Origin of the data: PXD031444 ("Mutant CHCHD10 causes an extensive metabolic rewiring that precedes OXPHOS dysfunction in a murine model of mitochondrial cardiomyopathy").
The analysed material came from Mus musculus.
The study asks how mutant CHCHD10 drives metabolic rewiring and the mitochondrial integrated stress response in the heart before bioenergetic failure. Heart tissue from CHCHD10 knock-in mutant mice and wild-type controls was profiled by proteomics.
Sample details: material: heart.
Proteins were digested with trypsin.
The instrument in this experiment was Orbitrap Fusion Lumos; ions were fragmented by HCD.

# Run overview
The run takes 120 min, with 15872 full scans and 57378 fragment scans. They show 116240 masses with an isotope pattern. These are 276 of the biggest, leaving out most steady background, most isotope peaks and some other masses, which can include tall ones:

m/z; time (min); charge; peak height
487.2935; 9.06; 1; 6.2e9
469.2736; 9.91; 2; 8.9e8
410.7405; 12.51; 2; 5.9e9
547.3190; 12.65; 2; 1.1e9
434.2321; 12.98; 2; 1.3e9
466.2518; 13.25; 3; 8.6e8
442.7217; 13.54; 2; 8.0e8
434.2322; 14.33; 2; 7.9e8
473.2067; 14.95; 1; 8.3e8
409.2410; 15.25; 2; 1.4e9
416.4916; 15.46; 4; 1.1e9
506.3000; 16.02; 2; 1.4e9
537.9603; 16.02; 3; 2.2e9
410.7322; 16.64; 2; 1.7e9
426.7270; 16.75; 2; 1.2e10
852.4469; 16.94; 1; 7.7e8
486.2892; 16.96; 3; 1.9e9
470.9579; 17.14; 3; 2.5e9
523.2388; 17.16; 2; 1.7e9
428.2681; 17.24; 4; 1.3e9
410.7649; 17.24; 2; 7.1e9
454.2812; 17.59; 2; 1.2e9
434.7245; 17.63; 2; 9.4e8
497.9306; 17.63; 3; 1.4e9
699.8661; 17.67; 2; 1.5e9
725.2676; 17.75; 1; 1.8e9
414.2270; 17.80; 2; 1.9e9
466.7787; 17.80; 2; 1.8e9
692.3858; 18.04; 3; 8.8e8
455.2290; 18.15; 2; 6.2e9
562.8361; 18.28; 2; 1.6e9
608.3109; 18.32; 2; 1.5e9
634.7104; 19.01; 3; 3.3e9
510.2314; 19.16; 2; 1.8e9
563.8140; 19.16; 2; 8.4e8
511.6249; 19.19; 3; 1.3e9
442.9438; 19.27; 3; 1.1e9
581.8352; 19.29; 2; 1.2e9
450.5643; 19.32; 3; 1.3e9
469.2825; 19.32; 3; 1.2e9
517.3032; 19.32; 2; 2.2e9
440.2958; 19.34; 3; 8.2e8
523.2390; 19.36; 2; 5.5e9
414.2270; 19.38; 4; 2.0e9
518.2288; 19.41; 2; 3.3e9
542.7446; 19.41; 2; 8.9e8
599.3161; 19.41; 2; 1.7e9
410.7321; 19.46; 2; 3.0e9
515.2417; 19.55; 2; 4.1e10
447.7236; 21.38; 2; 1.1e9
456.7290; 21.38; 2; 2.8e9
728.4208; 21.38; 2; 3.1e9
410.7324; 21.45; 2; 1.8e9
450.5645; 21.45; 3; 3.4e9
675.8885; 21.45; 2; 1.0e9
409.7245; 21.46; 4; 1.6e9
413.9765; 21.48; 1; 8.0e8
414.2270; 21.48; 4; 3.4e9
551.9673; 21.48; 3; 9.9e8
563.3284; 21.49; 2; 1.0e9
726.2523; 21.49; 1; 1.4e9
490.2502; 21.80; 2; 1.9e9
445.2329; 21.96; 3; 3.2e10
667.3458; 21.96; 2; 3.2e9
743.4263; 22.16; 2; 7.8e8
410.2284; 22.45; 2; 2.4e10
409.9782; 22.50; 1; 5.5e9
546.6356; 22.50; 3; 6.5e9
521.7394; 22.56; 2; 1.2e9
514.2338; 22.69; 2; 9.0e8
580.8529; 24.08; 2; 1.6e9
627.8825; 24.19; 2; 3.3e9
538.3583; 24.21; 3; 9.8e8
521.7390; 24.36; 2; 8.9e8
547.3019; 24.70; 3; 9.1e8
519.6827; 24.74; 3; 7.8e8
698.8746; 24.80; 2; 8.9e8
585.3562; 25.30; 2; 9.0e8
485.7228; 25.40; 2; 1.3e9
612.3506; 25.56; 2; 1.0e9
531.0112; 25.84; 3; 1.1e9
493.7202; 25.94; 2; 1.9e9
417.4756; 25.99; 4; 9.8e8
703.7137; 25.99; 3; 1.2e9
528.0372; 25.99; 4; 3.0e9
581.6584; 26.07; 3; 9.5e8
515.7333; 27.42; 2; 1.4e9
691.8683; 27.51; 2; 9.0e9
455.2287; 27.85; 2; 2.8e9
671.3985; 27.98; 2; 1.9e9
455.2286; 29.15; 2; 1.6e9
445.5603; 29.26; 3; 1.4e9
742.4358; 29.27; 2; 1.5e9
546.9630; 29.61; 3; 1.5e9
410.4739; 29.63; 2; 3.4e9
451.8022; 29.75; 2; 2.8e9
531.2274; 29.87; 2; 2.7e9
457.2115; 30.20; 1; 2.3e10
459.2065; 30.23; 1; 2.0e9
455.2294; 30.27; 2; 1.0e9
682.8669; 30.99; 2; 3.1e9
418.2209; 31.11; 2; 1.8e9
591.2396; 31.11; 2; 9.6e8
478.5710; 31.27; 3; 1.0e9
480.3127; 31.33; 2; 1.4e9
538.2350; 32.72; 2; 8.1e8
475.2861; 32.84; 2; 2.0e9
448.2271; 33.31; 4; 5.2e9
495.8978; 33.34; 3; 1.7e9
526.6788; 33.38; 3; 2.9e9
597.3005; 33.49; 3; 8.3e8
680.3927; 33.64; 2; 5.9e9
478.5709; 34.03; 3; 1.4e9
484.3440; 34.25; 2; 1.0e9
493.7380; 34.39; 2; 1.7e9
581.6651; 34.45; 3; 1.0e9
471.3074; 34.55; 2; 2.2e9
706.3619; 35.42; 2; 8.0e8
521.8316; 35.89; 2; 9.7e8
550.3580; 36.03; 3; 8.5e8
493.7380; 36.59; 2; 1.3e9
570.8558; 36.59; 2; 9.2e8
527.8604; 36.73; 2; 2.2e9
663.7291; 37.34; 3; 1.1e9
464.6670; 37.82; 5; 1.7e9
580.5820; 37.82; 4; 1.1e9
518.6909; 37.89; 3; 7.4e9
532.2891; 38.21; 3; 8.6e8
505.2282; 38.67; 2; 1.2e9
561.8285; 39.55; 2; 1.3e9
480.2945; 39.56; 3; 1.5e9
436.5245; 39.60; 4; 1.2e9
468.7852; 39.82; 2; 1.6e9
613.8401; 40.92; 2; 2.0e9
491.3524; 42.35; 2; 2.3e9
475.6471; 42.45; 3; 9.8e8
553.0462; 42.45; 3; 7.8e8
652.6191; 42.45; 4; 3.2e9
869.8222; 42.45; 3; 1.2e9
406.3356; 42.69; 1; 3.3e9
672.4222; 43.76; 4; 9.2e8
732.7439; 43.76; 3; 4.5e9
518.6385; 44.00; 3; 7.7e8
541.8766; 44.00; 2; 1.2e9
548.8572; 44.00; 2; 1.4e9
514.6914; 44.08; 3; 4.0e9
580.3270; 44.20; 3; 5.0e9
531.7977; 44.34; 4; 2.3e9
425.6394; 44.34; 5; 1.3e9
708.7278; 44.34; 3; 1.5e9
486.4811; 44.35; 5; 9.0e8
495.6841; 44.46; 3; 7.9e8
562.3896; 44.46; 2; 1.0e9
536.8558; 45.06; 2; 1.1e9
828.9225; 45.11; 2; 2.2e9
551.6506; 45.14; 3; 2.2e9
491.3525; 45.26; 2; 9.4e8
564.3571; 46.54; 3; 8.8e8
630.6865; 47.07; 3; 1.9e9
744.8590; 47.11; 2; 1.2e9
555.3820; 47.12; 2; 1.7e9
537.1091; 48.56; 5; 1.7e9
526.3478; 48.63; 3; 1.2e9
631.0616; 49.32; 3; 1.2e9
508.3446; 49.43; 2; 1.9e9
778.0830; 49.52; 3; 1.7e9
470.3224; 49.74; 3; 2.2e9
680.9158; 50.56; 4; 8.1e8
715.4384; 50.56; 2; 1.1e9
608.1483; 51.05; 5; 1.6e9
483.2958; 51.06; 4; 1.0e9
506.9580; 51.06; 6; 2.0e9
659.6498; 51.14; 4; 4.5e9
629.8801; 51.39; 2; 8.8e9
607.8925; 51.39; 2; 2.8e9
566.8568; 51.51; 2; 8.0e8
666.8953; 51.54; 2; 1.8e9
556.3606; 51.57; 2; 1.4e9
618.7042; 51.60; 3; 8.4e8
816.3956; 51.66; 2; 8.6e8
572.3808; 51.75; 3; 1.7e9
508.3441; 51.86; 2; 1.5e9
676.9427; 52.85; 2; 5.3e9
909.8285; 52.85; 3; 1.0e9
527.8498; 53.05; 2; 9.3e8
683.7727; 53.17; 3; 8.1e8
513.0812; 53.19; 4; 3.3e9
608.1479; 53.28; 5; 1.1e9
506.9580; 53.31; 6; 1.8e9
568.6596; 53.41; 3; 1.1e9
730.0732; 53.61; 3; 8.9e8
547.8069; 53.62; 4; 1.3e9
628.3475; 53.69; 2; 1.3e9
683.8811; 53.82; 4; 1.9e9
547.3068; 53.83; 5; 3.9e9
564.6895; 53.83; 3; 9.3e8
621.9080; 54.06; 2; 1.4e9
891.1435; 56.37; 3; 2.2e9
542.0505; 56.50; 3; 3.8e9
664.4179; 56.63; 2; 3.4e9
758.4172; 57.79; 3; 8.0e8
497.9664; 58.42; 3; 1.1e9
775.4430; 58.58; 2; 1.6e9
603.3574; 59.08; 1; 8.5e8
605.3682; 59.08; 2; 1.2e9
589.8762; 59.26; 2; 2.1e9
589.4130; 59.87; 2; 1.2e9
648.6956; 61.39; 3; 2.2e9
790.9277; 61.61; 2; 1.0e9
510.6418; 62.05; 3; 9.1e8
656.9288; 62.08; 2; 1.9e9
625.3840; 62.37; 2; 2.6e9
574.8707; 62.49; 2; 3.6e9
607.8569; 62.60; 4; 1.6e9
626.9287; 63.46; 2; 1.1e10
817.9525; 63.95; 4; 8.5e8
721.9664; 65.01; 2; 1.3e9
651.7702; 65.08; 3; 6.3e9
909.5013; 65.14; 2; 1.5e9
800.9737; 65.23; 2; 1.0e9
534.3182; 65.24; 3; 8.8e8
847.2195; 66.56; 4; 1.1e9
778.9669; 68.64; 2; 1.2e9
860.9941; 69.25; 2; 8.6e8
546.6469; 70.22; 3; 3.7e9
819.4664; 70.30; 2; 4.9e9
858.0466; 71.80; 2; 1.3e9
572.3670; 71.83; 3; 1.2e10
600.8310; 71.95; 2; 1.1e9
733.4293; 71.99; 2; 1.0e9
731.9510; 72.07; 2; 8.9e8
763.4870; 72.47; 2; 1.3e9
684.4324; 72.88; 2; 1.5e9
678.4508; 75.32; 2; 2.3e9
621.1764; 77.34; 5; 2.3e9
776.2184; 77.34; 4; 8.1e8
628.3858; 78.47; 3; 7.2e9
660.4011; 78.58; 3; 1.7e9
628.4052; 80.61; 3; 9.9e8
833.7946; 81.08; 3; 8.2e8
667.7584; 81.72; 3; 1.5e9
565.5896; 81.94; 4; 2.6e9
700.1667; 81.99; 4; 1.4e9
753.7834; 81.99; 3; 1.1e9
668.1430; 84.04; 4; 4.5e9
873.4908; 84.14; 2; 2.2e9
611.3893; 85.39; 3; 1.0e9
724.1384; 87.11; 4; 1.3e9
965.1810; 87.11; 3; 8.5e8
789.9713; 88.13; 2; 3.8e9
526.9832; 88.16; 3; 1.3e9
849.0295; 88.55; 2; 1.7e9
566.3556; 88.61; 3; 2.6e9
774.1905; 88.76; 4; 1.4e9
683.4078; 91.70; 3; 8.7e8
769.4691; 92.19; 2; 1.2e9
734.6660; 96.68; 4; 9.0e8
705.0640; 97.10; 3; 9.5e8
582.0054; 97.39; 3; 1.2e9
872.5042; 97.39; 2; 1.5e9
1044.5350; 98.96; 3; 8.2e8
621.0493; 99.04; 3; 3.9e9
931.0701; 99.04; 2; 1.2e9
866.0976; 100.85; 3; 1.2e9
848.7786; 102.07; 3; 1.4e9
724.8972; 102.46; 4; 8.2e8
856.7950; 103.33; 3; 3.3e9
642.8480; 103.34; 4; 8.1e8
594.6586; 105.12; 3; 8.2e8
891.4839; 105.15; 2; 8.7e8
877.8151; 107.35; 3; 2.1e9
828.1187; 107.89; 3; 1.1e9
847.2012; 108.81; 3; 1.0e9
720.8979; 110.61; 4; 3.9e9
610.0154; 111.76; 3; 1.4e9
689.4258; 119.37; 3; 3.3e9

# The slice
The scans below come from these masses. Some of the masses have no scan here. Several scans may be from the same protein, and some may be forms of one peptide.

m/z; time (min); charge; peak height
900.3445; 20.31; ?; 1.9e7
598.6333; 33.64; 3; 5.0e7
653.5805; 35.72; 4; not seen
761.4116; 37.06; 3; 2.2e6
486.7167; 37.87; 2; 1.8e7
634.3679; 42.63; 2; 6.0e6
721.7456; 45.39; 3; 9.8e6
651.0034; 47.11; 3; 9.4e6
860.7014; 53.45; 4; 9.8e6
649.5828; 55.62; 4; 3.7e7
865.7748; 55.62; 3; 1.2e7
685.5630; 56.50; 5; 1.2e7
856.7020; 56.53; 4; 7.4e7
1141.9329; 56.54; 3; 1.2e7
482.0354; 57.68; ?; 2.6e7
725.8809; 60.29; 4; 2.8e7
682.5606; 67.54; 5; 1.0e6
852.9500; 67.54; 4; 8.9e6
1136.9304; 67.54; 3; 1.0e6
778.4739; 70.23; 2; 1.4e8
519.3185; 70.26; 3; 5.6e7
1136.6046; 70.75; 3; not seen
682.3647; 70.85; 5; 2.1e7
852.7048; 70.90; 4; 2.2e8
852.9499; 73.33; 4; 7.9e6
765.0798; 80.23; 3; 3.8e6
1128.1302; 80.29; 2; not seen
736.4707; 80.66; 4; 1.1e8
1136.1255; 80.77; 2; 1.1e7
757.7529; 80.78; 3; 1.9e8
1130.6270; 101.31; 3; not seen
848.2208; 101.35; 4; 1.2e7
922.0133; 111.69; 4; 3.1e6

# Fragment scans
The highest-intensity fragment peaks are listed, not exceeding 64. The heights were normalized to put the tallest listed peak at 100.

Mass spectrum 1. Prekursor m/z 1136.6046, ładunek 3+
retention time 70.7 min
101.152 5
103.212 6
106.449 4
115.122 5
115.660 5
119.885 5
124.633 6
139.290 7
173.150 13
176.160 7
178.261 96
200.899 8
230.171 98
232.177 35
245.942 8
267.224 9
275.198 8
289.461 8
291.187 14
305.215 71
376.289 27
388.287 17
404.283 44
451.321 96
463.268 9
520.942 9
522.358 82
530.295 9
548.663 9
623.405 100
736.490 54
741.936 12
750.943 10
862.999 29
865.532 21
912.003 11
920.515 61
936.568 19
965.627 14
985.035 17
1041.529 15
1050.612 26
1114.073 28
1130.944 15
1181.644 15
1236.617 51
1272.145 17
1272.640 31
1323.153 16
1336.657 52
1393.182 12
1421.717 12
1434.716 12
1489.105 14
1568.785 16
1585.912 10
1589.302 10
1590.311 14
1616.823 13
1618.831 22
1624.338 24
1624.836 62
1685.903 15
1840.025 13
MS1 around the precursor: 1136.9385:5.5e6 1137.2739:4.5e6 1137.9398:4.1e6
Sequence: [+304.2071]-VK[+304.2071]EMTERLEDEEEMNAELTAK[+304.2071], confident, 99%
Protein: Myosin-6 (Myh6, Q02566) (or a close relative)
Peak annotations:
451.32: y1 +K[+304.2071]
522.36: y2 +A
623.41: y3 +T
736.49: y4 +L
865.53: y5 +E
936.57: y6 +A
1050.61: y7 +N
1181.64: y8 +M
1568.79: y11 +EEE
1041.53: y15++
404.28: b1 +[+304.2071]-V
965.63: b3 +K[+304.2071]E
741.94: b7++
863.00: b9++ +LE
1840.03: b10 +D
920.52: b10++
985.04: b11++ +E
1114.07: b13++ +EE
1236.62: b15++ +MN
1272.15: b16++ +A
1336.66: b17++ +E
1421.72: y10-H2O
912.00: b10-NH3++
1434.72: b19-H2O++
376.29: a1
305.22: tag ion
1272.64: b16++ M+1

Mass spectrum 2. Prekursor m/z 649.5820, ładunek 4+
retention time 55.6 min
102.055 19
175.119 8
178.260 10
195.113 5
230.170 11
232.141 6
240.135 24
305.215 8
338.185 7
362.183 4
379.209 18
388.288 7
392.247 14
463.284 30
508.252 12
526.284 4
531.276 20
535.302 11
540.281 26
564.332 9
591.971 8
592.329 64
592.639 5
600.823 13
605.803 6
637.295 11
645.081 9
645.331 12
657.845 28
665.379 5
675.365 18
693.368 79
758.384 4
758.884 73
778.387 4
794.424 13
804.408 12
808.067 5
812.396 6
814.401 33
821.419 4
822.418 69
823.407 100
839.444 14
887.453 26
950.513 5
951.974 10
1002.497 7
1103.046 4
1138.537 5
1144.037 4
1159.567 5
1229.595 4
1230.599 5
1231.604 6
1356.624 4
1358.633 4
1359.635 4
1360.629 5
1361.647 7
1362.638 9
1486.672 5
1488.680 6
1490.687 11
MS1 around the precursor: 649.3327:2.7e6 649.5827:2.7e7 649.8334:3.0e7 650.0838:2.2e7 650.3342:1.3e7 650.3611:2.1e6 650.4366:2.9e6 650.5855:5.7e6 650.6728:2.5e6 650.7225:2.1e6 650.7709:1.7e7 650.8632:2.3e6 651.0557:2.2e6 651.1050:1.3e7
Sequence: SAETEK[+304.2071]EMANMK[+304.2071]EEFGR, confident, 99%
Protein: Myosin-6 (Myh6, Q02566)
Peak annotations:
175.12: y1 +R
232.14: y2 +G
379.21: y3 +F
508.25: y4 +E
637.30: y5 +E
535.30: y6++ +K[+304.2071]
600.82: y7++ +M
657.85: y8++ +N
693.37: y9++ +A
758.88: y10++ +M
823.41: y11++ +E
950.51: b6
540.28: b7++ +E
605.80: b8++ +M
362.18: y3-NH3
814.40: y11-H2O++
531.28: b7-H2O++
645.08: prec-H2O++++
645.33: prec-NH3++++
102.06: imm(E)
305.22: tag ion

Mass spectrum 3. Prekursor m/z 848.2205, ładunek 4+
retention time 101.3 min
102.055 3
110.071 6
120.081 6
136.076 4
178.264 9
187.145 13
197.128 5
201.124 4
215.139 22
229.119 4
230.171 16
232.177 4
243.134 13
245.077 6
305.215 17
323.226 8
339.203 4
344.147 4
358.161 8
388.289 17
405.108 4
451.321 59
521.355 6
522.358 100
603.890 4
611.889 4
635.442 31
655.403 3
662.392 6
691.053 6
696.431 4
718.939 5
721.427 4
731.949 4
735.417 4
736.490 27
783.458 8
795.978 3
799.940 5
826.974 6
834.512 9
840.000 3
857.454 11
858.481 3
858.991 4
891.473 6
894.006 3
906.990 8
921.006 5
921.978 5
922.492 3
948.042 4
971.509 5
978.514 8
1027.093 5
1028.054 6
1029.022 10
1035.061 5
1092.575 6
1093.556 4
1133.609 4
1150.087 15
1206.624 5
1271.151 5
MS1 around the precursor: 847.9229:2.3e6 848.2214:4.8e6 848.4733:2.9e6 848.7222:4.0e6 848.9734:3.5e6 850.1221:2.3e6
Sequence: LEDEC[+57.0215]SELK[+304.2071]K[+304.2071]DIDDLELTLAK[+304.2071], confident, 99%
Protein: Myosin-6 (Myh6, Q02566) (or a close relative)
Peak annotations:
451.32: y1 +K[+304.2071]
522.36: y2 +A
635.44: y3 +L
736.49: y4 +T
243.13: b2 +LE
358.16: b3 +D
921.01: b10++
978.51: b11++ +D
1035.06: b12++ +I
1092.58: b13++ +D
1150.09: b14++ +D
1206.62: b15++ +L
1271.15: b16++ +E
215.14: a2
201.12: int(DI-CO)
229.12: int(DI)
245.08: int(ED)
344.15: int(DID)
405.11: int(DEC[+57.0215])
102.06: imm(E)
305.22: tag ion

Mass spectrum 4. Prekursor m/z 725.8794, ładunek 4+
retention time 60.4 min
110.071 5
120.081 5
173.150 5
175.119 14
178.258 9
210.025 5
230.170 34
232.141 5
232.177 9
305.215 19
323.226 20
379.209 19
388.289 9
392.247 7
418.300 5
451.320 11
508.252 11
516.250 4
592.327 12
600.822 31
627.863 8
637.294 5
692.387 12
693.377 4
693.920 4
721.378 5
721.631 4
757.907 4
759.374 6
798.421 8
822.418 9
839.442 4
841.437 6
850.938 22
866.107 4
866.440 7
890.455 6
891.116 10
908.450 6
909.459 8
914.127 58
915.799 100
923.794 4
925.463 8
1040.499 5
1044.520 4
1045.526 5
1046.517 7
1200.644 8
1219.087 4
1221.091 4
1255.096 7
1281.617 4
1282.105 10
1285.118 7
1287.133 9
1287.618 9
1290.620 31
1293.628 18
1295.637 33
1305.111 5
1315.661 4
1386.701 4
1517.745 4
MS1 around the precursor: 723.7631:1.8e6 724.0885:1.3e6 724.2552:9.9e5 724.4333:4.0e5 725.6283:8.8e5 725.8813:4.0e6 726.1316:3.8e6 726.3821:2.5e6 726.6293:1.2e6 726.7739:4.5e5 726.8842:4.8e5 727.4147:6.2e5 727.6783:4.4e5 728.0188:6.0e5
Against scan 2, this peptide measures about 305.19 Da heavier. The peaks in common include that scan's y1, y2, y3, y4, y5 and y7++.
Sequence: [+304.2071]-SAETEK[+304.2071]EMAN[+0.9840]MK[+304.2071]EEFGR, confident, 99%
Protein: Myosin-6 (Myh6, Q02566)
Peak annotations:
175.12: y1 +R
232.14: y2 +G
379.21: y3 +F
508.25: y4 +E
637.29: y5 +E
1200.64: y7 +MK[+304.2071]
600.82: y7++
1315.66: y8 +N[+0.9840]
1386.70: y9 +A
1517.75: y10 +M
759.37: y10++
392.25: b1 +[+304.2071]-S
592.33: b3 +AE
693.38: b4 +T
822.42: b5 +E
627.86: b6++ +K[+304.2071]
692.39: b7++ +E
757.91: b8++ +M
850.94: b10++ +AN[+0.9840]
798.42: b13+++ +MK[+304.2071]E
841.44: b14+++ +E
890.46: b15+++ +F
909.46: b16+++ +G
721.38: prec-H2O++++
120.08: imm(F)
305.22: tag ion
721.63: prec-H2O++++ M+1

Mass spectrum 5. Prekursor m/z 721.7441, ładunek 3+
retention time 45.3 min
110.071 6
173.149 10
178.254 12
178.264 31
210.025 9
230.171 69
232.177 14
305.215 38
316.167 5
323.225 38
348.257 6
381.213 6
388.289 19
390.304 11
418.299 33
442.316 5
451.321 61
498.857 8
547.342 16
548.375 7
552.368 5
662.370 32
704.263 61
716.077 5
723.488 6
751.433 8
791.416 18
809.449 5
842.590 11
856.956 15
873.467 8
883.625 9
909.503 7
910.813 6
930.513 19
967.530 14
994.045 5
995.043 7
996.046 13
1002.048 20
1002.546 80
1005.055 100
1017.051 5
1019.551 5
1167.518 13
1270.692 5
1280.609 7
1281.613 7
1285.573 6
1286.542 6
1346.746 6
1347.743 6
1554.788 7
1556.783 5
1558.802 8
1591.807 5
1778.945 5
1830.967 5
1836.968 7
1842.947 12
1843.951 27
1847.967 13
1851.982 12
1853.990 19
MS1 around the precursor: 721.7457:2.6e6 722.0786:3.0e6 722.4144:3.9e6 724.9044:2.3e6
Sequence: [+304.2071]-LEDEC[+57.0215]SELK[+304.2071]K[+304.2071], confident, 99%
Protein: Myosin-6 (Myh6, Q02566) (or a close relative)
Peak annotations:
451.32: y1 +K[+304.2071]
883.63: y2 +K[+304.2071]
442.32: y2++
498.86: y3++ +L
751.43: y7++
873.47: y9++ +ED
418.30: b1 +[+304.2071]-L
547.34: b2 +E
662.37: b3 +D
791.42: b4 +E
1167.52: b7 +C[+57.0215]SE
1280.61: b8 +L
856.96: b9++ +K[+304.2071]
390.30: a1
305.22: tag ion
1281.61: b8 M+1

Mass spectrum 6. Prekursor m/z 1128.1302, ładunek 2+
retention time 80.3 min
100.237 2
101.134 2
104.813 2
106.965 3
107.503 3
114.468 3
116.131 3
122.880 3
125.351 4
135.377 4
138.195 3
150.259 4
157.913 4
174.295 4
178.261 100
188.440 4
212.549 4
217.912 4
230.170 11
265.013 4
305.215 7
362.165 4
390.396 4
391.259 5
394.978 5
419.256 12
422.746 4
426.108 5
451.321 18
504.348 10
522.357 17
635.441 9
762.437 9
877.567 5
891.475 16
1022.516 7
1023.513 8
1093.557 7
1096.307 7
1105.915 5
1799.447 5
Sequence: [+304.2071]-NLTEEMAGLDEIIAK[+304.2071], confident, 99%
Protein: Myosin-6 (Myh6, Q02566)
Peak annotations:
451.32: y1 +K[+304.2071]
522.36: y2 +A
635.44: y3 +I
877.57: y5 +EI
419.26: b1 +[+304.2071]-N
762.44: b4 +LTE
891.48: b5 +E
1022.52: b6 +M
1093.56: b7 +A
391.26: a1
504.35: a2
305.22: tag ion
1023.51: b6 M+1

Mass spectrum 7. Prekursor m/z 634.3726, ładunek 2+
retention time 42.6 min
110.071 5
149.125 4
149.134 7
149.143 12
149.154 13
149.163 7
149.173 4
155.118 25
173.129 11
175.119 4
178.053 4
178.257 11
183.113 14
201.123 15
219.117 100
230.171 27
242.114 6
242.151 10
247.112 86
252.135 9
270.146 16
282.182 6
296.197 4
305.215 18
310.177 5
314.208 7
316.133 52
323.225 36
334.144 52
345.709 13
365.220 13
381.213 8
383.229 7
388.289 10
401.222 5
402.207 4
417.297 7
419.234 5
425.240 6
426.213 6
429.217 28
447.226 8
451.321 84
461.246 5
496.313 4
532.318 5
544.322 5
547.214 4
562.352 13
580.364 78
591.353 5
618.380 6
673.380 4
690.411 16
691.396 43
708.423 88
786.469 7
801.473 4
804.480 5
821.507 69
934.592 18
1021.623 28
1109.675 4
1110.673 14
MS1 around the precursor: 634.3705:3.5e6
Sequence: M[+15.9949]VSLLQEK[+304.2071], fairly confident, 90%
Protein: Myosin-6 (Myh6, Q02566) (or a close relative)
Peak annotations:
451.32: y1 +K[+304.2071]
580.36: y2 +E
708.42: y3 +Q
821.51: y4 +L
934.59: y5 +L
1021.62: y6 +S
247.11: b2 +M[+15.9949]V
334.14: b3 +S
447.23: b4 +L
562.35: y2-H2O
690.41: y3-H2O
691.40: y3-NH3
804.48: y4-NH3
183.11: b2-CH4SO
270.15: b3-CH4SO
316.13: b3-H2O
383.23: b4-CH4SO
429.22: b4-H2O
496.31: b5-CH4SO
219.12: a2
419.23: a4
173.13: int(SL-CO)
201.12: int(SL)
242.15: int(LQ)
296.20: int(SLL-H2O)
314.21: int(SLL)
305.22: tag ion

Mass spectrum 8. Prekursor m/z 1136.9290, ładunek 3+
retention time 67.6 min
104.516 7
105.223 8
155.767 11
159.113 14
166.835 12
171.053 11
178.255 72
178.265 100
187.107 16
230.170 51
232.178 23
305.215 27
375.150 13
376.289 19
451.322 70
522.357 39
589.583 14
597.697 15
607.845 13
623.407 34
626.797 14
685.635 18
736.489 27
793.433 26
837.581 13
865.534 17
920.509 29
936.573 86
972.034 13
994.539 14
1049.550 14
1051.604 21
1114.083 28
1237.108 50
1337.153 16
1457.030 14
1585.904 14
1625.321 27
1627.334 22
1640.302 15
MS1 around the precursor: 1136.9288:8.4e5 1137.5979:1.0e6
Relative to scan 1, the neutral mass is about 0.97 Da heavier. The peaks in common include that scan's b10++, b13++, y1, y2, y3, y4, y5 and y6. Moved by the same mass, divided by the ion's charge: scan 1's b15++ to 1237.11, b17++ to 1337.15, y7 to 1051.60.
Sequence: [+304.2071]-VK[+304.2071]EMTERLEDEEEMN[+0.9840]AELTAK[+304.2071], confident, 99%
Protein: Myosin-6 (Myh6, Q02566) (or a close relative)
Peak annotations:
451.32: y1 +K[+304.2071]
522.36: y2 +A
623.41: y3 +T
736.49: y4 +L
865.53: y5 +E
936.57: y6 +A
1051.60: y7 +N[+0.9840]
920.51: b10++
1049.55: b12++ +EE
1114.08: b13++ +E
1237.11: b15++ +MN[+0.9840]
1337.15: b17++ +AE
376.29: a1
305.22: tag ion

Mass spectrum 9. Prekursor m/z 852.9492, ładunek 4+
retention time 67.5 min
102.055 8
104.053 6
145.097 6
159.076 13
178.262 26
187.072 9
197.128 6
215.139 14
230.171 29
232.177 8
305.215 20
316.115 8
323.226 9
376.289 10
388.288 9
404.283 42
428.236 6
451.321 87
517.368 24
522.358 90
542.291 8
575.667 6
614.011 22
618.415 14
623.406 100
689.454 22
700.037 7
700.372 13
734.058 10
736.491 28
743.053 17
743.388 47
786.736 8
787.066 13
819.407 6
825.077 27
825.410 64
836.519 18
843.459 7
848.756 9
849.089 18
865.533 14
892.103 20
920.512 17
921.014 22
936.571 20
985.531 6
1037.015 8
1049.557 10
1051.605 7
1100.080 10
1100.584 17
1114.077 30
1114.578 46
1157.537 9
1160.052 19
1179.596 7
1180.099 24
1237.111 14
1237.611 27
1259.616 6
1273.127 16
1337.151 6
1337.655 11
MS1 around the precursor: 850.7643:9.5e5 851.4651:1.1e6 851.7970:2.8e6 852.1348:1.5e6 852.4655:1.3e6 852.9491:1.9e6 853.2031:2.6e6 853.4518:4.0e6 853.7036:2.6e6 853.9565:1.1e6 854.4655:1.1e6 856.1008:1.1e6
Same neutral mass as scan 8, at another charge and at about the same time. Recurring here: that scan's b17++, y1, y2, y3, y4, y5, y6 and y7.
Sequence: [+304.2071]-VK[+304.2071]EMTERLEDEEEMN[+0.9840]AELTAK[+304.2071], confident, 98%
Protein: Myosin-6 (Myh6, Q02566) (or a close relative)
Peak annotations:
451.32: y1 +K[+304.2071]
522.36: y2 +A
623.41: y3 +T
736.49: y4 +L
865.53: y5 +E
936.57: y6 +A
1051.61: y7 +N[+0.9840]
404.28: b1 +[+304.2071]-V
575.67: b9+++
920.51: b10++ +D
614.01: b10+++
1049.56: b12++ +EE
700.04: b12+++
1114.08: b13++ +E
743.05: b13+++
1179.60: b14++ +M
786.74: b14+++
1237.11: b15++ +N[+0.9840]
825.08: b15+++
848.76: b16+++ +A
1337.15: b17++ +E
376.29: a1
159.08: int(N[+0.9840]A-CO)
187.07: int(N[+0.9840]A)
197.13: int(LT-H2O)
215.14: int(LT)
316.12: int(N[+0.9840]AE)
102.06: imm(E)
104.05: imm(M)
305.22: tag ion
700.37: b12+++ M+1
787.07: b14+++ M+1
825.41: b15+++ M+1
849.09: b16+++ M+1
921.01: b10++ M+1
1114.58: b13++ M+1
1237.61: b15++ M+1
1337.66: b17++ M+1

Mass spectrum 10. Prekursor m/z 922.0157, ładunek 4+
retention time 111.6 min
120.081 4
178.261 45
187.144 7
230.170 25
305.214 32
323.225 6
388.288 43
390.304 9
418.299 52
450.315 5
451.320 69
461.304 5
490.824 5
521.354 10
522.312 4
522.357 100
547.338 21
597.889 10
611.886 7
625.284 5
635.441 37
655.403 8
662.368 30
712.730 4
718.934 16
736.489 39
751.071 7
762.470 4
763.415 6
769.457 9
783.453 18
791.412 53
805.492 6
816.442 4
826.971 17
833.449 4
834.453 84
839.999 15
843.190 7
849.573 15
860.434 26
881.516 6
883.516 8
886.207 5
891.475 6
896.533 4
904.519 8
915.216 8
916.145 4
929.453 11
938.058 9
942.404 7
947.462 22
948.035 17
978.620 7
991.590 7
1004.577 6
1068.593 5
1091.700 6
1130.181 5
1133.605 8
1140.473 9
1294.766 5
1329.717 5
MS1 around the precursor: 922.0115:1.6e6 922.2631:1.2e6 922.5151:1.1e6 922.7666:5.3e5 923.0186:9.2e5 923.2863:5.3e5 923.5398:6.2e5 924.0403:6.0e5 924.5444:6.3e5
Relative to scan 3, this peptide measures about 295.18 Da heavier. Shared peaks include scan 3's y1, y2, y3 and y4. Moved by the same mass, divided by the ion's charge: scan 3's b10++ to 1068.59.
Sequence: [+304.2071]-LEDEC[+47.9847]SELK[+304.2071]K[+304.2071]DIDDLELTLAK[+304.2071], fairly confident, 90%
Protein: Myosin-6 (Myh6, Q02566) (or a close relative)
Peak annotations:
451.32: y1 +K[+304.2071]
522.36: y2 +A
635.44: y3 +L
736.49: y4 +T
849.57: y5 +L
978.62: y6 +E
1091.70: y7 +L
991.59: y12++
805.49: y13+++ +K[+304.2071]
843.19: y14+++ +L
886.21: y15+++ +E
915.22: y16+++ +S
418.30: b1 +[+304.2071]-L
547.34: b2 +E
662.37: b3 +D
791.41: b4 +E
942.40: b5 +C[+47.9847]
1068.59: b10++
712.73: b10+++
751.07: b11+++ +D
1140.47: b7-H2O
390.30: a1
763.42: a4
762.47: int(SELK[+304.2071])
305.21: tag ion

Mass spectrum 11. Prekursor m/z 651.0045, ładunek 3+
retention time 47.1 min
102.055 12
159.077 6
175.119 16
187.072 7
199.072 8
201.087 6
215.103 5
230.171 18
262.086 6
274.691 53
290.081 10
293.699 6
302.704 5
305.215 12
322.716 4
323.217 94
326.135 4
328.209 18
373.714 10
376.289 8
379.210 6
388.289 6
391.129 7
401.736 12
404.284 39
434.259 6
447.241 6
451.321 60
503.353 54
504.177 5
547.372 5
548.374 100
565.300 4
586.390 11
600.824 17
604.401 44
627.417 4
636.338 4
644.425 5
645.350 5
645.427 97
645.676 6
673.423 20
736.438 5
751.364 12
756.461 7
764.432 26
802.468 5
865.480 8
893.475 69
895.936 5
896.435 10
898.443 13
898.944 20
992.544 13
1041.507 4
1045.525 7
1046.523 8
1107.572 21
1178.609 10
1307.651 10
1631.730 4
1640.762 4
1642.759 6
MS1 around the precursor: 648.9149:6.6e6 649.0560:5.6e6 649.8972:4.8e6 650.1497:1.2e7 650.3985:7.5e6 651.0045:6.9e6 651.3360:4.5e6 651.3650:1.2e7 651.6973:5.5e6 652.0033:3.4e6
Relative to scan 4, the neutral mass is about 949.50 Da lighter. Shared peaks include that scan's y1, y3 and y7++.
Sequence: [+304.2071]-EMAN[+0.9840]MK[+304.2071]EEFGR, tentative, 60%
Protein: Myosin-6 (Myh6, Q02566), if the peptide is right
Peak annotations:
175.12: y1 +R
379.21: y3 +FG
600.82: y7++
434.26: b1 +[+304.2071]-E
565.30: b2 +M
636.34: b3 +A
751.36: b4 +N[+0.9840]
102.06: imm(E)
305.22: tag ion

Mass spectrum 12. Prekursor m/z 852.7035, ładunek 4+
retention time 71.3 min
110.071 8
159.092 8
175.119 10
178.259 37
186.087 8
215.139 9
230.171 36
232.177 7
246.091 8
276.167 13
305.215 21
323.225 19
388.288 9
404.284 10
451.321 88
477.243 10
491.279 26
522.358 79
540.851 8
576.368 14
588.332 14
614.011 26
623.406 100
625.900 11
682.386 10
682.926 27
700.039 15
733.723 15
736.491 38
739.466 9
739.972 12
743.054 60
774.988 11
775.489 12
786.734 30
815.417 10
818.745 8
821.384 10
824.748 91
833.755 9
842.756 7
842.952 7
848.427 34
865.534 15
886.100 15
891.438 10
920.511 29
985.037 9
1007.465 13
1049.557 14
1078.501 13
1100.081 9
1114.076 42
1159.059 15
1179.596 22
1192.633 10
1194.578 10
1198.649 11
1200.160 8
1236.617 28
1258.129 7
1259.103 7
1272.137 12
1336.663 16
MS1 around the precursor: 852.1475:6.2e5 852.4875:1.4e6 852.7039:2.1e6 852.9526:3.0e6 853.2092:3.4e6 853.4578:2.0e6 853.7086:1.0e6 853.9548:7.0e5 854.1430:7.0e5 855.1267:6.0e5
The same neutral mass as scan 1, in a different charge state. Shared peaks include scan 1's b15++, b16++, b17++, y1, y2, y3, y4 and y5.
Sequence: [+304.2071]-VK[+304.2071]EMTERLEDEEEMNAELTAK[+304.2071], confident, 99%
Protein: Myosin-6 (Myh6, Q02566) (or a close relative)
Peak annotations:
451.32: y1 +K[+304.2071]
522.36: y2 +A
623.41: y3 +T
736.49: y4 +L
865.53: y5 +E
404.28: b1 +[+304.2071]-V
920.51: b10++
614.01: b10+++
985.04: b11++ +E
1049.56: b12++ +E
700.04: b12+++
1114.08: b13++ +E
743.05: b13+++
1179.60: b14++ +M
786.73: b14+++
1236.62: b15++ +N
824.75: b15+++
1272.14: b16++ +A
848.43: b16+++
1336.66: b17++ +E
891.44: b17+++
186.09: int(NA)
215.14: int(LT)
246.09: int(MN)
305.22: tag ion

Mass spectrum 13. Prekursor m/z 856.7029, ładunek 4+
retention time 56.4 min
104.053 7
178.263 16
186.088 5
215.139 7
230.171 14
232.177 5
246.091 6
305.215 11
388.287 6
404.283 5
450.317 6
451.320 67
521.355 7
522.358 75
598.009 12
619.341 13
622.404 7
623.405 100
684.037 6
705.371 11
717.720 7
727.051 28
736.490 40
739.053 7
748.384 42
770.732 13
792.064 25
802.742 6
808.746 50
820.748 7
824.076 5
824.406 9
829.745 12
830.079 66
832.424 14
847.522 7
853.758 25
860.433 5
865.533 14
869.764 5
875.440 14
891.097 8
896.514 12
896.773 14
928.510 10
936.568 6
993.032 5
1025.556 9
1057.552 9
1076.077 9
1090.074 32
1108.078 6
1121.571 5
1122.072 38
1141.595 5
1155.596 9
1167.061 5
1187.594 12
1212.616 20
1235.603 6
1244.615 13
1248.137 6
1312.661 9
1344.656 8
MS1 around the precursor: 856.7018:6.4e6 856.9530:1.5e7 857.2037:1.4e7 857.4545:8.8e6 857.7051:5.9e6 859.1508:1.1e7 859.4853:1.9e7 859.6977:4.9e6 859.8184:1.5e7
Relative to scan 1, this peptide measures about 15.99 Da heavier. The peaks in common include scan 1's b1, y1, y2, y3, y4, y5 and y6. Moved by the same mass, divided by the ion's charge: that scan's b10++ to 928.51, b11++ to 993.03, b13++ to 1122.07, b15++ to 1244.62, b17++ to 1344.66.
Sequence: [+304.2071]-VK[+304.2071]EM[+15.9949]TERLEDEEEMNAELTAK[+304.2071], confident, 99%
Protein: Myosin-6 (Myh6, Q02566) (or a close relative)
Peak annotations:
451.32: y1 +K[+304.2071]
522.36: y2 +A
623.41: y3 +T
736.49: y4 +L
865.53: y5 +E
936.57: y6 +A
404.28: b1 +[+304.2071]-V
928.51: b10++
619.34: b10+++
993.03: b11++ +E
1057.55: b12++ +E
705.37: b12+++
1122.07: b13++ +E
748.38: b13+++
1187.59: b14++ +M
792.06: b14+++
1244.62: b15++ +N
830.08: b15+++
853.76: b16+++ +A
1344.66: b17++ +E
896.77: b17+++
847.52: y5-H2O
1235.60: b15-H2O++
186.09: int(NA)
215.14: int(LT)
246.09: int(MN)
104.05: imm(M)
305.22: tag ion

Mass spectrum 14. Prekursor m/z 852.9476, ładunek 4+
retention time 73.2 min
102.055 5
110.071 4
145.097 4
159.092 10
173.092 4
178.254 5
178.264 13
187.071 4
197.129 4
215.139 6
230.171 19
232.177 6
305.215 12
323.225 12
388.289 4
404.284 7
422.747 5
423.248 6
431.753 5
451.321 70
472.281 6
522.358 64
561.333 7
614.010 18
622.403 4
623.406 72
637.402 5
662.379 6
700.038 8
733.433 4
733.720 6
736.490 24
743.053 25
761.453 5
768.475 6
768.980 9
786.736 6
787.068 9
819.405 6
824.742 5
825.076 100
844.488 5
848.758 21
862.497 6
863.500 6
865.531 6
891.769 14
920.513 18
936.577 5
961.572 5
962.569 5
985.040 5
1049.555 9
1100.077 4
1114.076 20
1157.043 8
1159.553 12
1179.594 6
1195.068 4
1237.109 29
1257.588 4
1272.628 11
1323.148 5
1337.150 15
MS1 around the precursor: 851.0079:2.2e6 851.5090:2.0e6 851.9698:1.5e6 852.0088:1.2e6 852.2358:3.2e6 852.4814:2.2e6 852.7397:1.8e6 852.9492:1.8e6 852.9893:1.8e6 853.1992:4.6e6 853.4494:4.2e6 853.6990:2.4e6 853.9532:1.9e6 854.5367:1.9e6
The same neutral mass as scan 8, in a different charge state, but 6 min later. Shared peaks include scan 8's b15++, b17++, y1, y2, y3, y4, y5 and y6.
Sequence: [+304.2071]-VK[+304.2071]EMTERLEDEEEMN[+0.9840]AELTAK[+304.2071], confident, 98%
Protein: Myosin-6 (Myh6, Q02566) (or a close relative)
Peak annotations:
451.32: y1 +K[+304.2071]
522.36: y2 +A
623.41: y3 +T
736.49: y4 +L
865.53: y5 +E
936.58: y6 +A
404.28: b1 +[+304.2071]-V
920.51: b10++
614.01: b10+++
985.04: b11++ +E
1049.56: b12++ +E
700.04: b12+++
1114.08: b13++ +E
743.05: b13+++
1179.59: b14++ +M
786.74: b14+++
1237.11: b15++ +N[+0.9840]
825.08: b15+++
1272.63: b16++ +A
848.76: b16+++
1337.15: b17++ +E
891.77: b17+++
145.10: int(TA-CO)
173.09: int(TA)
187.07: int(N[+0.9840]A)
197.13: int(LT-H2O)
215.14: int(LT)
102.06: imm(E)
305.22: tag ion
787.07: b14+++ M+1

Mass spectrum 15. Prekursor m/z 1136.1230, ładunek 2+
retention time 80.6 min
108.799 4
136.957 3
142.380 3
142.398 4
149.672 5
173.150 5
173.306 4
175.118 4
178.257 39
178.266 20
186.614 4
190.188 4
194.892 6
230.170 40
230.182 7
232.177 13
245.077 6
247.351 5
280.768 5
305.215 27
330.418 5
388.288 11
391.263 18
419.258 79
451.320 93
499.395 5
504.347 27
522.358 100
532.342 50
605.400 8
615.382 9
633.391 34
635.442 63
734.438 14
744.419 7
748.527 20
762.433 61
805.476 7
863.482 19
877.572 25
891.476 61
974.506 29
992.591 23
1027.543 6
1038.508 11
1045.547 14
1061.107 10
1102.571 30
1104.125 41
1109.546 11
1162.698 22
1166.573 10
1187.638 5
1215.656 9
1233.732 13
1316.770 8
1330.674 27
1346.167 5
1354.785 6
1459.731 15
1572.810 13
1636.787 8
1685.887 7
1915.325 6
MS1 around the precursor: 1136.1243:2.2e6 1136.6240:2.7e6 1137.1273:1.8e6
Relative to scan 6, the neutral mass is about 15.99 Da heavier. Recurring here: that scan's b1, b4, b5, y1, y2, y3 and y5. Moved by the same mass: scan 6's b6 to 1038.51, b7 to 1109.55.
Sequence: [+304.2071]-NLTEEM[+15.9949]AGLDEIIAK[+304.2071], confident, 99%
Protein: Myosin-6 (Myh6, Q02566)
Peak annotations:
451.32: y1 +K[+304.2071]
522.36: y2 +A
635.44: y3 +I
748.53: y4 +I
877.57: y5 +E
992.59: y6 +D
1162.70: y8 +GL
1233.73: y9 +A
419.26: b1 +[+304.2071]-N
532.34: b2 +L
633.39: b3 +T
762.43: b4 +E
891.48: b5 +E
1038.51: b6 +M[+15.9949]
1109.55: b7 +A
1166.57: b8 +G
1316.77: y10-CH4SO
615.38: b3-H2O
744.42: b4-H2O
1045.55: b7-CH4SO
1102.57: b8-CH4SO
1215.66: b9-CH4SO
1330.67: b10-CH4SO
1459.73: b11-CH4SO
1572.81: b12-CH4SO
1685.89: b13-CH4SO
391.26: a1
504.35: a2
605.40: a3
734.44: a4
863.48: a5
1104.13: prec-CH4SO++
245.08: int(DE)
305.22: tag ion

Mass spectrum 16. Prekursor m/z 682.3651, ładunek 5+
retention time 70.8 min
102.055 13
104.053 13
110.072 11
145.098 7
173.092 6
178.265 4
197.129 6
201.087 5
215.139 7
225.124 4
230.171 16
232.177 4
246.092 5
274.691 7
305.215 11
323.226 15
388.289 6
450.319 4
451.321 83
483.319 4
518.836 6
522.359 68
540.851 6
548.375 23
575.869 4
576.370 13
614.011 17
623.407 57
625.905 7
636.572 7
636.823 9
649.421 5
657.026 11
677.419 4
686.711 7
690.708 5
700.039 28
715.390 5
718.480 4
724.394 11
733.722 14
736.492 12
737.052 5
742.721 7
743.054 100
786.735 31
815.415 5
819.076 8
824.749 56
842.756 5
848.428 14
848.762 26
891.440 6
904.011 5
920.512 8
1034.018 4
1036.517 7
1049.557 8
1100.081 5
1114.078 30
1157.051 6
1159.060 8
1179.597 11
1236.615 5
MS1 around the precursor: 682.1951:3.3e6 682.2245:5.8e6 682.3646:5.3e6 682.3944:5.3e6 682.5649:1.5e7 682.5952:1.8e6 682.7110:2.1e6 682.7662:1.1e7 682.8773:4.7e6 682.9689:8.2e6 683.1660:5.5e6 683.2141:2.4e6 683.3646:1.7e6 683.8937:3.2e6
Same neutral mass as scan 1, in a different charge state and at about the same time. The peaks in common include that scan's b10++, b13++, b15++, y1, y2, y3 and y4.
Sequence: [+304.2071]-VK[+304.2071]EMTERLEDEEEMNAELTAK[+304.2071], confident, 99%
Protein: Myosin-6 (Myh6, Q02566) (or a close relative)
Peak annotations:
451.32: y1 +K[+304.2071]
522.36: y2 +A
623.41: y3 +T
736.49: y4 +L
483.32: b3++ +[+304.2071]-VK[+304.2071]E
920.51: b10++
614.01: b10+++
657.03: b11+++ +E
1049.56: b12++ +E
700.04: b12+++
1114.08: b13++ +E
743.05: b13+++
1179.60: b14++ +M
786.74: b14+++
1236.62: b15++ +N
824.75: b15+++
848.43: b16+++ +A
891.44: b17+++ +E
718.48: y4-H2O
145.10: int(TA-CO)
173.09: int(TA)
197.13: int(LT-H2O)
201.09: int(AE)
215.14: int(LT)
246.09: int(MN)
102.06: imm(E)
104.05: imm(M)
305.22: tag ion
848.76: b16+++ M+1

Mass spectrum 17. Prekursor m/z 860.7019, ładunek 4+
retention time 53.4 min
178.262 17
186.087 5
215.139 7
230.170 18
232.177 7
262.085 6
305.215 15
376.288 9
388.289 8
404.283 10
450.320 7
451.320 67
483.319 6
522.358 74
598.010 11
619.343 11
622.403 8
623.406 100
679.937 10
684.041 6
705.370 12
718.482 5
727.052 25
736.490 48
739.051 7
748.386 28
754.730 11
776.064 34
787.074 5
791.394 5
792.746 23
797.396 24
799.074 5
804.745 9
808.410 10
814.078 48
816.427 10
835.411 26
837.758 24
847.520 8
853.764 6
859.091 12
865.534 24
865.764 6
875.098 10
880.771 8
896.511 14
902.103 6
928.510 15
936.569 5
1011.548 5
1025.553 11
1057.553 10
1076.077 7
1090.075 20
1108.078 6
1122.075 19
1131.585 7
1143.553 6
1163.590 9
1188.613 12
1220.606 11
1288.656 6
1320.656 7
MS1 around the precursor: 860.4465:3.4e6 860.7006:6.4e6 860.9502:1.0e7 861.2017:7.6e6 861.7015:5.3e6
Compared with scan 13, this peptide measures about 16.00 Da heavier. Shared peaks include scan 13's b13++, b13+++, y1, y2, y3, y4, y5 and y6. Moved by the same mass, divided by the ion's charge: that scan's b14+++ to 797.40, b15+++ to 835.41, b16+++ to 859.09, b17+++ to 902.10.
Sequence: [+304.2071]-VK[+304.2071]EM[+15.9949]TERLEDEEEM[+15.9949]NAELTAK[+304.2071], confident, 99%
Protein: Myosin-6 (Myh6, Q02566) (or a close relative)
Peak annotations:
451.32: y1 +K[+304.2071]
522.36: y2 +A
623.41: y3 +T
736.49: y4 +L
865.53: y5 +E
936.57: y6 +A
404.28: b1 +[+304.2071]-V
483.32: b3++ +K[+304.2071]E
928.51: b10++
619.34: b10+++
1057.55: b12++ +EE
705.37: b12+++
1122.08: b13++ +E
748.39: b13+++
797.40: b14+++ +M[+15.9949]
835.41: b15+++ +N
859.09: b16+++ +A
902.10: b17+++ +E
718.48: y4-H2O
847.52: y5-H2O
376.29: a1
186.09: int(NA)
215.14: int(LT)
262.09: int(M[+15.9949]N)
305.22: tag ion

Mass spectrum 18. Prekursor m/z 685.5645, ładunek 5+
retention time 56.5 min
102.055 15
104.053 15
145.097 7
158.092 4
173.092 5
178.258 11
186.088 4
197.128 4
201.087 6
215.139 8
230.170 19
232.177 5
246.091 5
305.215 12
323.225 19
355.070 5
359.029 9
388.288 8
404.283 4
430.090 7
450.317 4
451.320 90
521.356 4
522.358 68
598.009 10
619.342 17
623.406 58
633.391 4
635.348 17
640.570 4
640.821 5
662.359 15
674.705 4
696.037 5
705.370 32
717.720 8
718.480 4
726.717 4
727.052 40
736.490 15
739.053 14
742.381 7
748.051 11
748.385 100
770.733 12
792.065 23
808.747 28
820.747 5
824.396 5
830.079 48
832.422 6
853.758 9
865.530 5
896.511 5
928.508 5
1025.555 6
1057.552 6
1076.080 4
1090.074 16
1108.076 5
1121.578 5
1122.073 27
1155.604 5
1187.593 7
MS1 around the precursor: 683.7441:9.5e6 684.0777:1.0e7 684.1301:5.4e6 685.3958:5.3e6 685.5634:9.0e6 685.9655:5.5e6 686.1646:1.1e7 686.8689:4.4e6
The same neutral mass as scan 13, at another charge and at about the same time. Recurring here: that scan's b14+++, b15+++, b16+++, y1, y2, y3, y4 and y5.
Sequence: [+304.2071]-VK[+304.2071]EM[+15.9949]TERLEDEEEMNAELTAK[+304.2071], confident, 99%
Protein: Myosin-6 (Myh6, Q02566) (or a close relative)
Peak annotations:
451.32: y1 +K[+304.2071]
522.36: y2 +A
623.41: y3 +T
736.49: y4 +L
865.53: y5 +E
404.28: b1 +[+304.2071]-V
928.51: b10++
619.34: b10+++
662.36: b11+++ +E
1057.55: b12++ +E
705.37: b12+++
1122.07: b13++ +E
748.39: b13+++
1187.59: b14++ +M
792.07: b14+++
830.08: b15+++ +N
853.76: b16+++ +A
718.48: y4-H2O
145.10: int(TA-CO)
158.09: int(NA-CO)
173.09: int(TA)
186.09: int(NA)
197.13: int(LT-H2O)
201.09: int(AE)
215.14: int(LT)
246.09: int(MN)
102.06: imm(E)
104.05: imm(M)
305.22: tag ion

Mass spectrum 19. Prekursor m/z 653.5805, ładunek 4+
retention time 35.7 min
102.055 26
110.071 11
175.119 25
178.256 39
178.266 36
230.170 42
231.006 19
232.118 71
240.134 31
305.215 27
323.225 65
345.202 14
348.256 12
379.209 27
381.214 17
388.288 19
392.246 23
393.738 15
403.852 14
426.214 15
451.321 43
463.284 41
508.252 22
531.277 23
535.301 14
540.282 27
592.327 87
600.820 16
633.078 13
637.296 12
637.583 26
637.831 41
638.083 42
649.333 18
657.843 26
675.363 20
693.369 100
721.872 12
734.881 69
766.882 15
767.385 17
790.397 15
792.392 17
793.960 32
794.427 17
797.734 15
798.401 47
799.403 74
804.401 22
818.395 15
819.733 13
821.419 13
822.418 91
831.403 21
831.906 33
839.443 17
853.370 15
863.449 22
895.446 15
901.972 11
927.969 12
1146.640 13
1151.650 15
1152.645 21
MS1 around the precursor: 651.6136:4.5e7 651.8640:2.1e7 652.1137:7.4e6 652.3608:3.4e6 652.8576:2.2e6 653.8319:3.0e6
Relative to scan 2, the neutral mass is about 15.99 Da heavier. The peaks in common include scan 2's y1, y3, y4, y5, y6++, y7++, y8++ and y9++. Shifted by that mass, divided by the ion's charge: that scan's y10++ to 766.88, y11++ to 831.40.
Sequence: SAETEK[+304.2071]EM[+15.9949]ANMK[+304.2071]EEFGR, confident, 99%
Protein: Myosin-6 (Myh6, Q02566)
Peak annotations:
175.12: y1 +R
379.21: y3 +FG
508.25: y4 +E
637.30: y5 +E
535.30: y6++ +K[+304.2071]
600.82: y7++ +M
657.84: y8++ +N
693.37: y9++ +A
766.88: y10++ +M[+15.9949]
831.40: y11++ +E
540.28: b7++
734.88: y10-CH4SO++
799.40: y11-CH4SO++
531.28: b7-H2O++
637.58: prec-CH4SO++++
102.06: imm(E)
305.22: tag ion
637.83: prec-CH4SO++++ M+1
638.08: prec-CH4SO++++ M+2
767.39: y10++ M+1
831.91: y11++ M+1

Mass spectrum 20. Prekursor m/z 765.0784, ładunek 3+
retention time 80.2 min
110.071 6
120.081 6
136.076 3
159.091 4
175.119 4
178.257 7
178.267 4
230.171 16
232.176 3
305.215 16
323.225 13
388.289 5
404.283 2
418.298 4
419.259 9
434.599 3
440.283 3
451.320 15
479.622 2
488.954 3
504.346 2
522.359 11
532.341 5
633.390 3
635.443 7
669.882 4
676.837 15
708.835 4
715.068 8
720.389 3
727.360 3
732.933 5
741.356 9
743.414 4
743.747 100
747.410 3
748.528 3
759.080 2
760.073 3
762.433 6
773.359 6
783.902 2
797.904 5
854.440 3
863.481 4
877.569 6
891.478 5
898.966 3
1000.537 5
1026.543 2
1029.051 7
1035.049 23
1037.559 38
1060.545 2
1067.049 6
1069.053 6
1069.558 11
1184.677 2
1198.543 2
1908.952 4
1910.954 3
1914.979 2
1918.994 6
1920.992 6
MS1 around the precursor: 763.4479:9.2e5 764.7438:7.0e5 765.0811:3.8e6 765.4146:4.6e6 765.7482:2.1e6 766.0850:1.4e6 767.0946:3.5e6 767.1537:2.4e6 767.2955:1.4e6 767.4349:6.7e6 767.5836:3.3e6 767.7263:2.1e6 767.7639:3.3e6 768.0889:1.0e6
Sequence: [+304.2071]-NLTEEM[+15.9949]AGLDEIIAK[+304.2071] with a sodium ion in place of a proton (+21.982 Da); the site is not settled, tentative, 40%
Protein: Myosin-6 (Myh6, Q02566), if the peptide is right
Peak annotations:
451.32: y1 +K[+304.2071]
522.36: y2 +A
635.44: y3 +I
748.53: y4 +I
1184.68: y8
419.26: b1 +[+304.2071]-N
532.34: b2 +L
633.39: b3 +T
762.43: b4 +E
891.48: b5 +E
504.35: a2
863.48: a5
743.75: prec-CH4SO+++
759.08: prec-H2O+++
305.22: tag ion

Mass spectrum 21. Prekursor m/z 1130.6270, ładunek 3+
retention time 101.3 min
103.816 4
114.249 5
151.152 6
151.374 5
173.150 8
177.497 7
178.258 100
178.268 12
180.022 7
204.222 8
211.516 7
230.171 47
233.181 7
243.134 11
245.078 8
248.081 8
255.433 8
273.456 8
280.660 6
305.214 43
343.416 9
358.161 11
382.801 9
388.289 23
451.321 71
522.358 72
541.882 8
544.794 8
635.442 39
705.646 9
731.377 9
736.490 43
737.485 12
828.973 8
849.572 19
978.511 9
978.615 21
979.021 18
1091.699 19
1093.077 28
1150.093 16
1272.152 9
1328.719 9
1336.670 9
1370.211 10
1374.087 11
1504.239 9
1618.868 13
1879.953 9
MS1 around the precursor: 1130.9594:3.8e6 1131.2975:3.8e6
The same neutral mass as scan 3, at another charge and at about the same time. Recurring here: scan 3's b2, b3, b11++, b14++, y1, y2, y3 and y4.
Sequence: LEDEC[+57.0215]SELK[+304.2071]K[+304.2071]DIDDLELTLAK[+304.2071], confident, 99%
Protein: Myosin-6 (Myh6, Q02566) (or a close relative)
Peak annotations:
451.32: y1 +K[+304.2071]
522.36: y2 +A
635.44: y3 +L
736.49: y4 +T
849.57: y5 +L
978.62: y6 +E
1091.70: y7 +L
243.13: b2 +LE
358.16: b3 +D
978.51: b11++
1150.09: b14++ +IDD
305.21: tag ion
979.02: b11++ M+1

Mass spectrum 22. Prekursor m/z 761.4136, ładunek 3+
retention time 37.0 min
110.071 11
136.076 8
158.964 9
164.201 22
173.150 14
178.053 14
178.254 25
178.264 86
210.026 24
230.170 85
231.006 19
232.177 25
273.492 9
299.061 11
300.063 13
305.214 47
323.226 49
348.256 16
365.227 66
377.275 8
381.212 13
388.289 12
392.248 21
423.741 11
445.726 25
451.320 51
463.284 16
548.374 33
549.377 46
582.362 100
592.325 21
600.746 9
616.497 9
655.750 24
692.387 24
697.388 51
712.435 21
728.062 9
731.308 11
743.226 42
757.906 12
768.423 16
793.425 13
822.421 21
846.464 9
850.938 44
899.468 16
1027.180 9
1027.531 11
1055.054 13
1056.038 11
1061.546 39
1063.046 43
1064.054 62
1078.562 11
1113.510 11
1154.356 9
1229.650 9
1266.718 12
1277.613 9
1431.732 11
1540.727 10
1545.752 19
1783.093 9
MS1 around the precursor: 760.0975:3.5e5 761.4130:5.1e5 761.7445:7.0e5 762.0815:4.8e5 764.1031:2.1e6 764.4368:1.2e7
Relative to scan 4, this peptide measures about 618.27 Da lighter. Shared peaks include scan 4's b1, b3, b5, b7++, b8++ and b10++. Moved by the same mass: that scan's y7 to 582.36 (y2 here), y8 to 697.39 (y3 here), y9 to 768.42 (y4 here), y10 to 899.47 (y5 here).
Sequence: [+304.2071]-SAETEK[+304.2071]EMAN[+0.9840]MK[+304.2071], confident, 99%
Protein: Myosin-6 (Myh6, Q02566) (or a close relative)
Peak annotations:
451.32: y1 +K[+304.2071]
582.36: y2 +M
697.39: y3 +N[+0.9840]
768.42: y4 +A
899.47: y5 +M
392.25: b1 +[+304.2071]-S
463.28: b2 +A
592.33: b3 +E
822.42: b5 +TE
692.39: b7++ +K[+304.2071]E
757.91: b8++ +M
793.43: b9++ +A
850.94: b10++ +N[+0.9840]
305.21: tag ion

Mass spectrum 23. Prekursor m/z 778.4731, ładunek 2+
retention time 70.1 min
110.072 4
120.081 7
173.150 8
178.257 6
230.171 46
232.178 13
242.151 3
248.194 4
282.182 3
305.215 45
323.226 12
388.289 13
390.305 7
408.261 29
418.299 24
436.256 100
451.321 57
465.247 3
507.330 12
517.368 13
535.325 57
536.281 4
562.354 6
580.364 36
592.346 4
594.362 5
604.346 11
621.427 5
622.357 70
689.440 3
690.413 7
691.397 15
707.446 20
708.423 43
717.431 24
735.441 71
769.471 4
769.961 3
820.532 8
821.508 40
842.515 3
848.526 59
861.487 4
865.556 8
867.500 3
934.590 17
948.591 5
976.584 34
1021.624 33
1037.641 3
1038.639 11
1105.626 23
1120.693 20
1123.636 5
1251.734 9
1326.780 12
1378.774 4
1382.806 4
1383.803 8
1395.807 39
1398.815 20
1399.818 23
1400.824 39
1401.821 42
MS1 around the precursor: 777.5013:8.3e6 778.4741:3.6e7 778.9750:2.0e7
Against scan 7, the neutral mass is about 288.20 Da heavier. The peaks in common include scan 7's y1, y2, y3, y4, y5 and y6. Moved by the same mass: that scan's b2 to 535.33, b3 to 622.36, b4 to 735.44.
Sequence: [+304.2071]-MVSLLQEK[+304.2071], confident, 99%
Protein: Myosin-6 (Myh6, Q02566) (or a close relative)
Peak annotations:
451.32: y1 +K[+304.2071]
580.36: y2 +E
708.42: y3 +Q
821.51: y4 +L
934.59: y5 +L
1021.62: y6 +S
1120.69: y7 +V
436.26: b1 +[+304.2071]-M
535.33: b2 +V
622.36: b3 +S
735.44: b4 +L
848.53: b5 +L
976.58: b6 +Q
1105.63: b7 +E
562.35: y2-H2O
690.41: y3-H2O
691.40: y3-NH3
604.35: b3-H2O
717.43: b4-H2O
408.26: a1
507.33: a2
594.36: a3
707.45: a4
820.53: a5
948.59: a6
769.47: prec-H2O++
769.96: prec-NH3++
242.15: int(LQ)
305.22: tag ion

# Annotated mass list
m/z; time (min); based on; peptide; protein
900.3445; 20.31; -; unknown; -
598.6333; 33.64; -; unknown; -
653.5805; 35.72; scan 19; SAETEK[+304.2071]EM[+15.9949]ANMK[+304.2071]EEFGR; Myh6
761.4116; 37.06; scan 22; [+304.2071]-SAETEK[+304.2071]EMAN[+0.9840]MK[+304.2071]; Myh6 (or a close relative)
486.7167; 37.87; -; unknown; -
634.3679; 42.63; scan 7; M[+15.9949]VSLLQEK[+304.2071]; Myh6 (or a close relative)
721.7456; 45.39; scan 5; [+304.2071]-LEDEC[+57.0215]SELK[+304.2071]K[+304.2071]; Myh6 (or a close relative)
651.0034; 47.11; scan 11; [+304.2071]-EMAN[+0.9840]MK[+304.2071]EEFGR (uncertain); Myh6, if the peptide is right
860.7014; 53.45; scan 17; [+304.2071]-VK[+304.2071]EM[+15.9949]TERLEDEEEM[+15.9949]NAELTAK[+304.2071]; Myh6 (or a close relative)
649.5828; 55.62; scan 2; SAETEK[+304.2071]EMANMK[+304.2071]EEFGR; Myh6
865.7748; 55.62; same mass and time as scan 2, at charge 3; SAETEK[+304.2071]EMANMK[+304.2071]EEFGR; Myh6
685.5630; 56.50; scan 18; [+304.2071]-VK[+304.2071]EM[+15.9949]TERLEDEEEMNAELTAK[+304.2071]; Myh6 (or a close relative)
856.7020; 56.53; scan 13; [+304.2071]-VK[+304.2071]EM[+15.9949]TERLEDEEEMNAELTAK[+304.2071]; Myh6 (or a close relative)
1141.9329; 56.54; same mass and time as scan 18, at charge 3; [+304.2071]-VK[+304.2071]EM[+15.9949]TERLEDEEEMNAELTAK[+304.2071]; Myh6 (or a close relative)
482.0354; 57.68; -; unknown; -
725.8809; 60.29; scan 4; [+304.2071]-SAETEK[+304.2071]EMAN[+0.9840]MK[+304.2071]EEFGR; Myh6
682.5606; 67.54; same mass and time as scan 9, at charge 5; [+304.2071]-VK[+304.2071]EMTERLEDEEEMN[+0.9840]AELTAK[+304.2071]; Myh6 (or a close relative)
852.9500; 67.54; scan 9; [+304.2071]-VK[+304.2071]EMTERLEDEEEMN[+0.9840]AELTAK[+304.2071]; Myh6 (or a close relative)
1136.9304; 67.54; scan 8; [+304.2071]-VK[+304.2071]EMTERLEDEEEMN[+0.9840]AELTAK[+304.2071]; Myh6 (or a close relative)
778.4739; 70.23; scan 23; [+304.2071]-MVSLLQEK[+304.2071]; Myh6 (or a close relative)
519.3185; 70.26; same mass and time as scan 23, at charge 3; [+304.2071]-MVSLLQEK[+304.2071]; Myh6 (or a close relative)
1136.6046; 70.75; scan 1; [+304.2071]-VK[+304.2071]EMTERLEDEEEMNAELTAK[+304.2071]; Myh6 (or a close relative)
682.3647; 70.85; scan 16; [+304.2071]-VK[+304.2071]EMTERLEDEEEMNAELTAK[+304.2071]; Myh6 (or a close relative)
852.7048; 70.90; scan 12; [+304.2071]-VK[+304.2071]EMTERLEDEEEMNAELTAK[+304.2071]; Myh6 (or a close relative)
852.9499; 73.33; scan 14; [+304.2071]-VK[+304.2071]EMTERLEDEEEMN[+0.9840]AELTAK[+304.2071]; Myh6 (or a close relative)
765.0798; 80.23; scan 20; [+304.2071]-NLTEEM[+15.9949]AGLDEIIAK[+304.2071], carrying a sodium ion in place of a proton (+21.982 Da) at an undetermined site (only a guess); Myh6, if the peptide is right
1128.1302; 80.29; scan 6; [+304.2071]-NLTEEMAGLDEIIAK[+304.2071]; Myh6
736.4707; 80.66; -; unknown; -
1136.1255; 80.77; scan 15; [+304.2071]-NLTEEM[+15.9949]AGLDEIIAK[+304.2071]; Myh6
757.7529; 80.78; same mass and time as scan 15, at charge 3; [+304.2071]-NLTEEM[+15.9949]AGLDEIIAK[+304.2071]; Myh6
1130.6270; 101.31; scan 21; LEDEC[+57.0215]SELK[+304.2071]K[+304.2071]DIDDLELTLAK[+304.2071]; Myh6 (or a close relative)
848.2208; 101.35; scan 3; LEDEC[+57.0215]SELK[+304.2071]K[+304.2071]DIDDLELTLAK[+304.2071]; Myh6 (or a close relative)
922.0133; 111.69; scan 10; [+304.2071]-LEDEC[+47.9847]SELK[+304.2071]K[+304.2071]DIDDLELTLAK[+304.2071]; Myh6 (or a close relative)

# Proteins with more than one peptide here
- Scans 1, 2, 3, 4, 5, 6, 7, 8, 9, 10, 12, 13, 14, 15, 16, 17, 18, 19, 21, 22 and 23: 7 peptides of Myosin-6 (Myh6, Q02566). These scans cover residues 844-860, 879-886, 921-941, 945-965 and 979-993 of its 1938 residues. 5 of the peptides could also come from a close relative. Scans 11 and 20 may belong here too.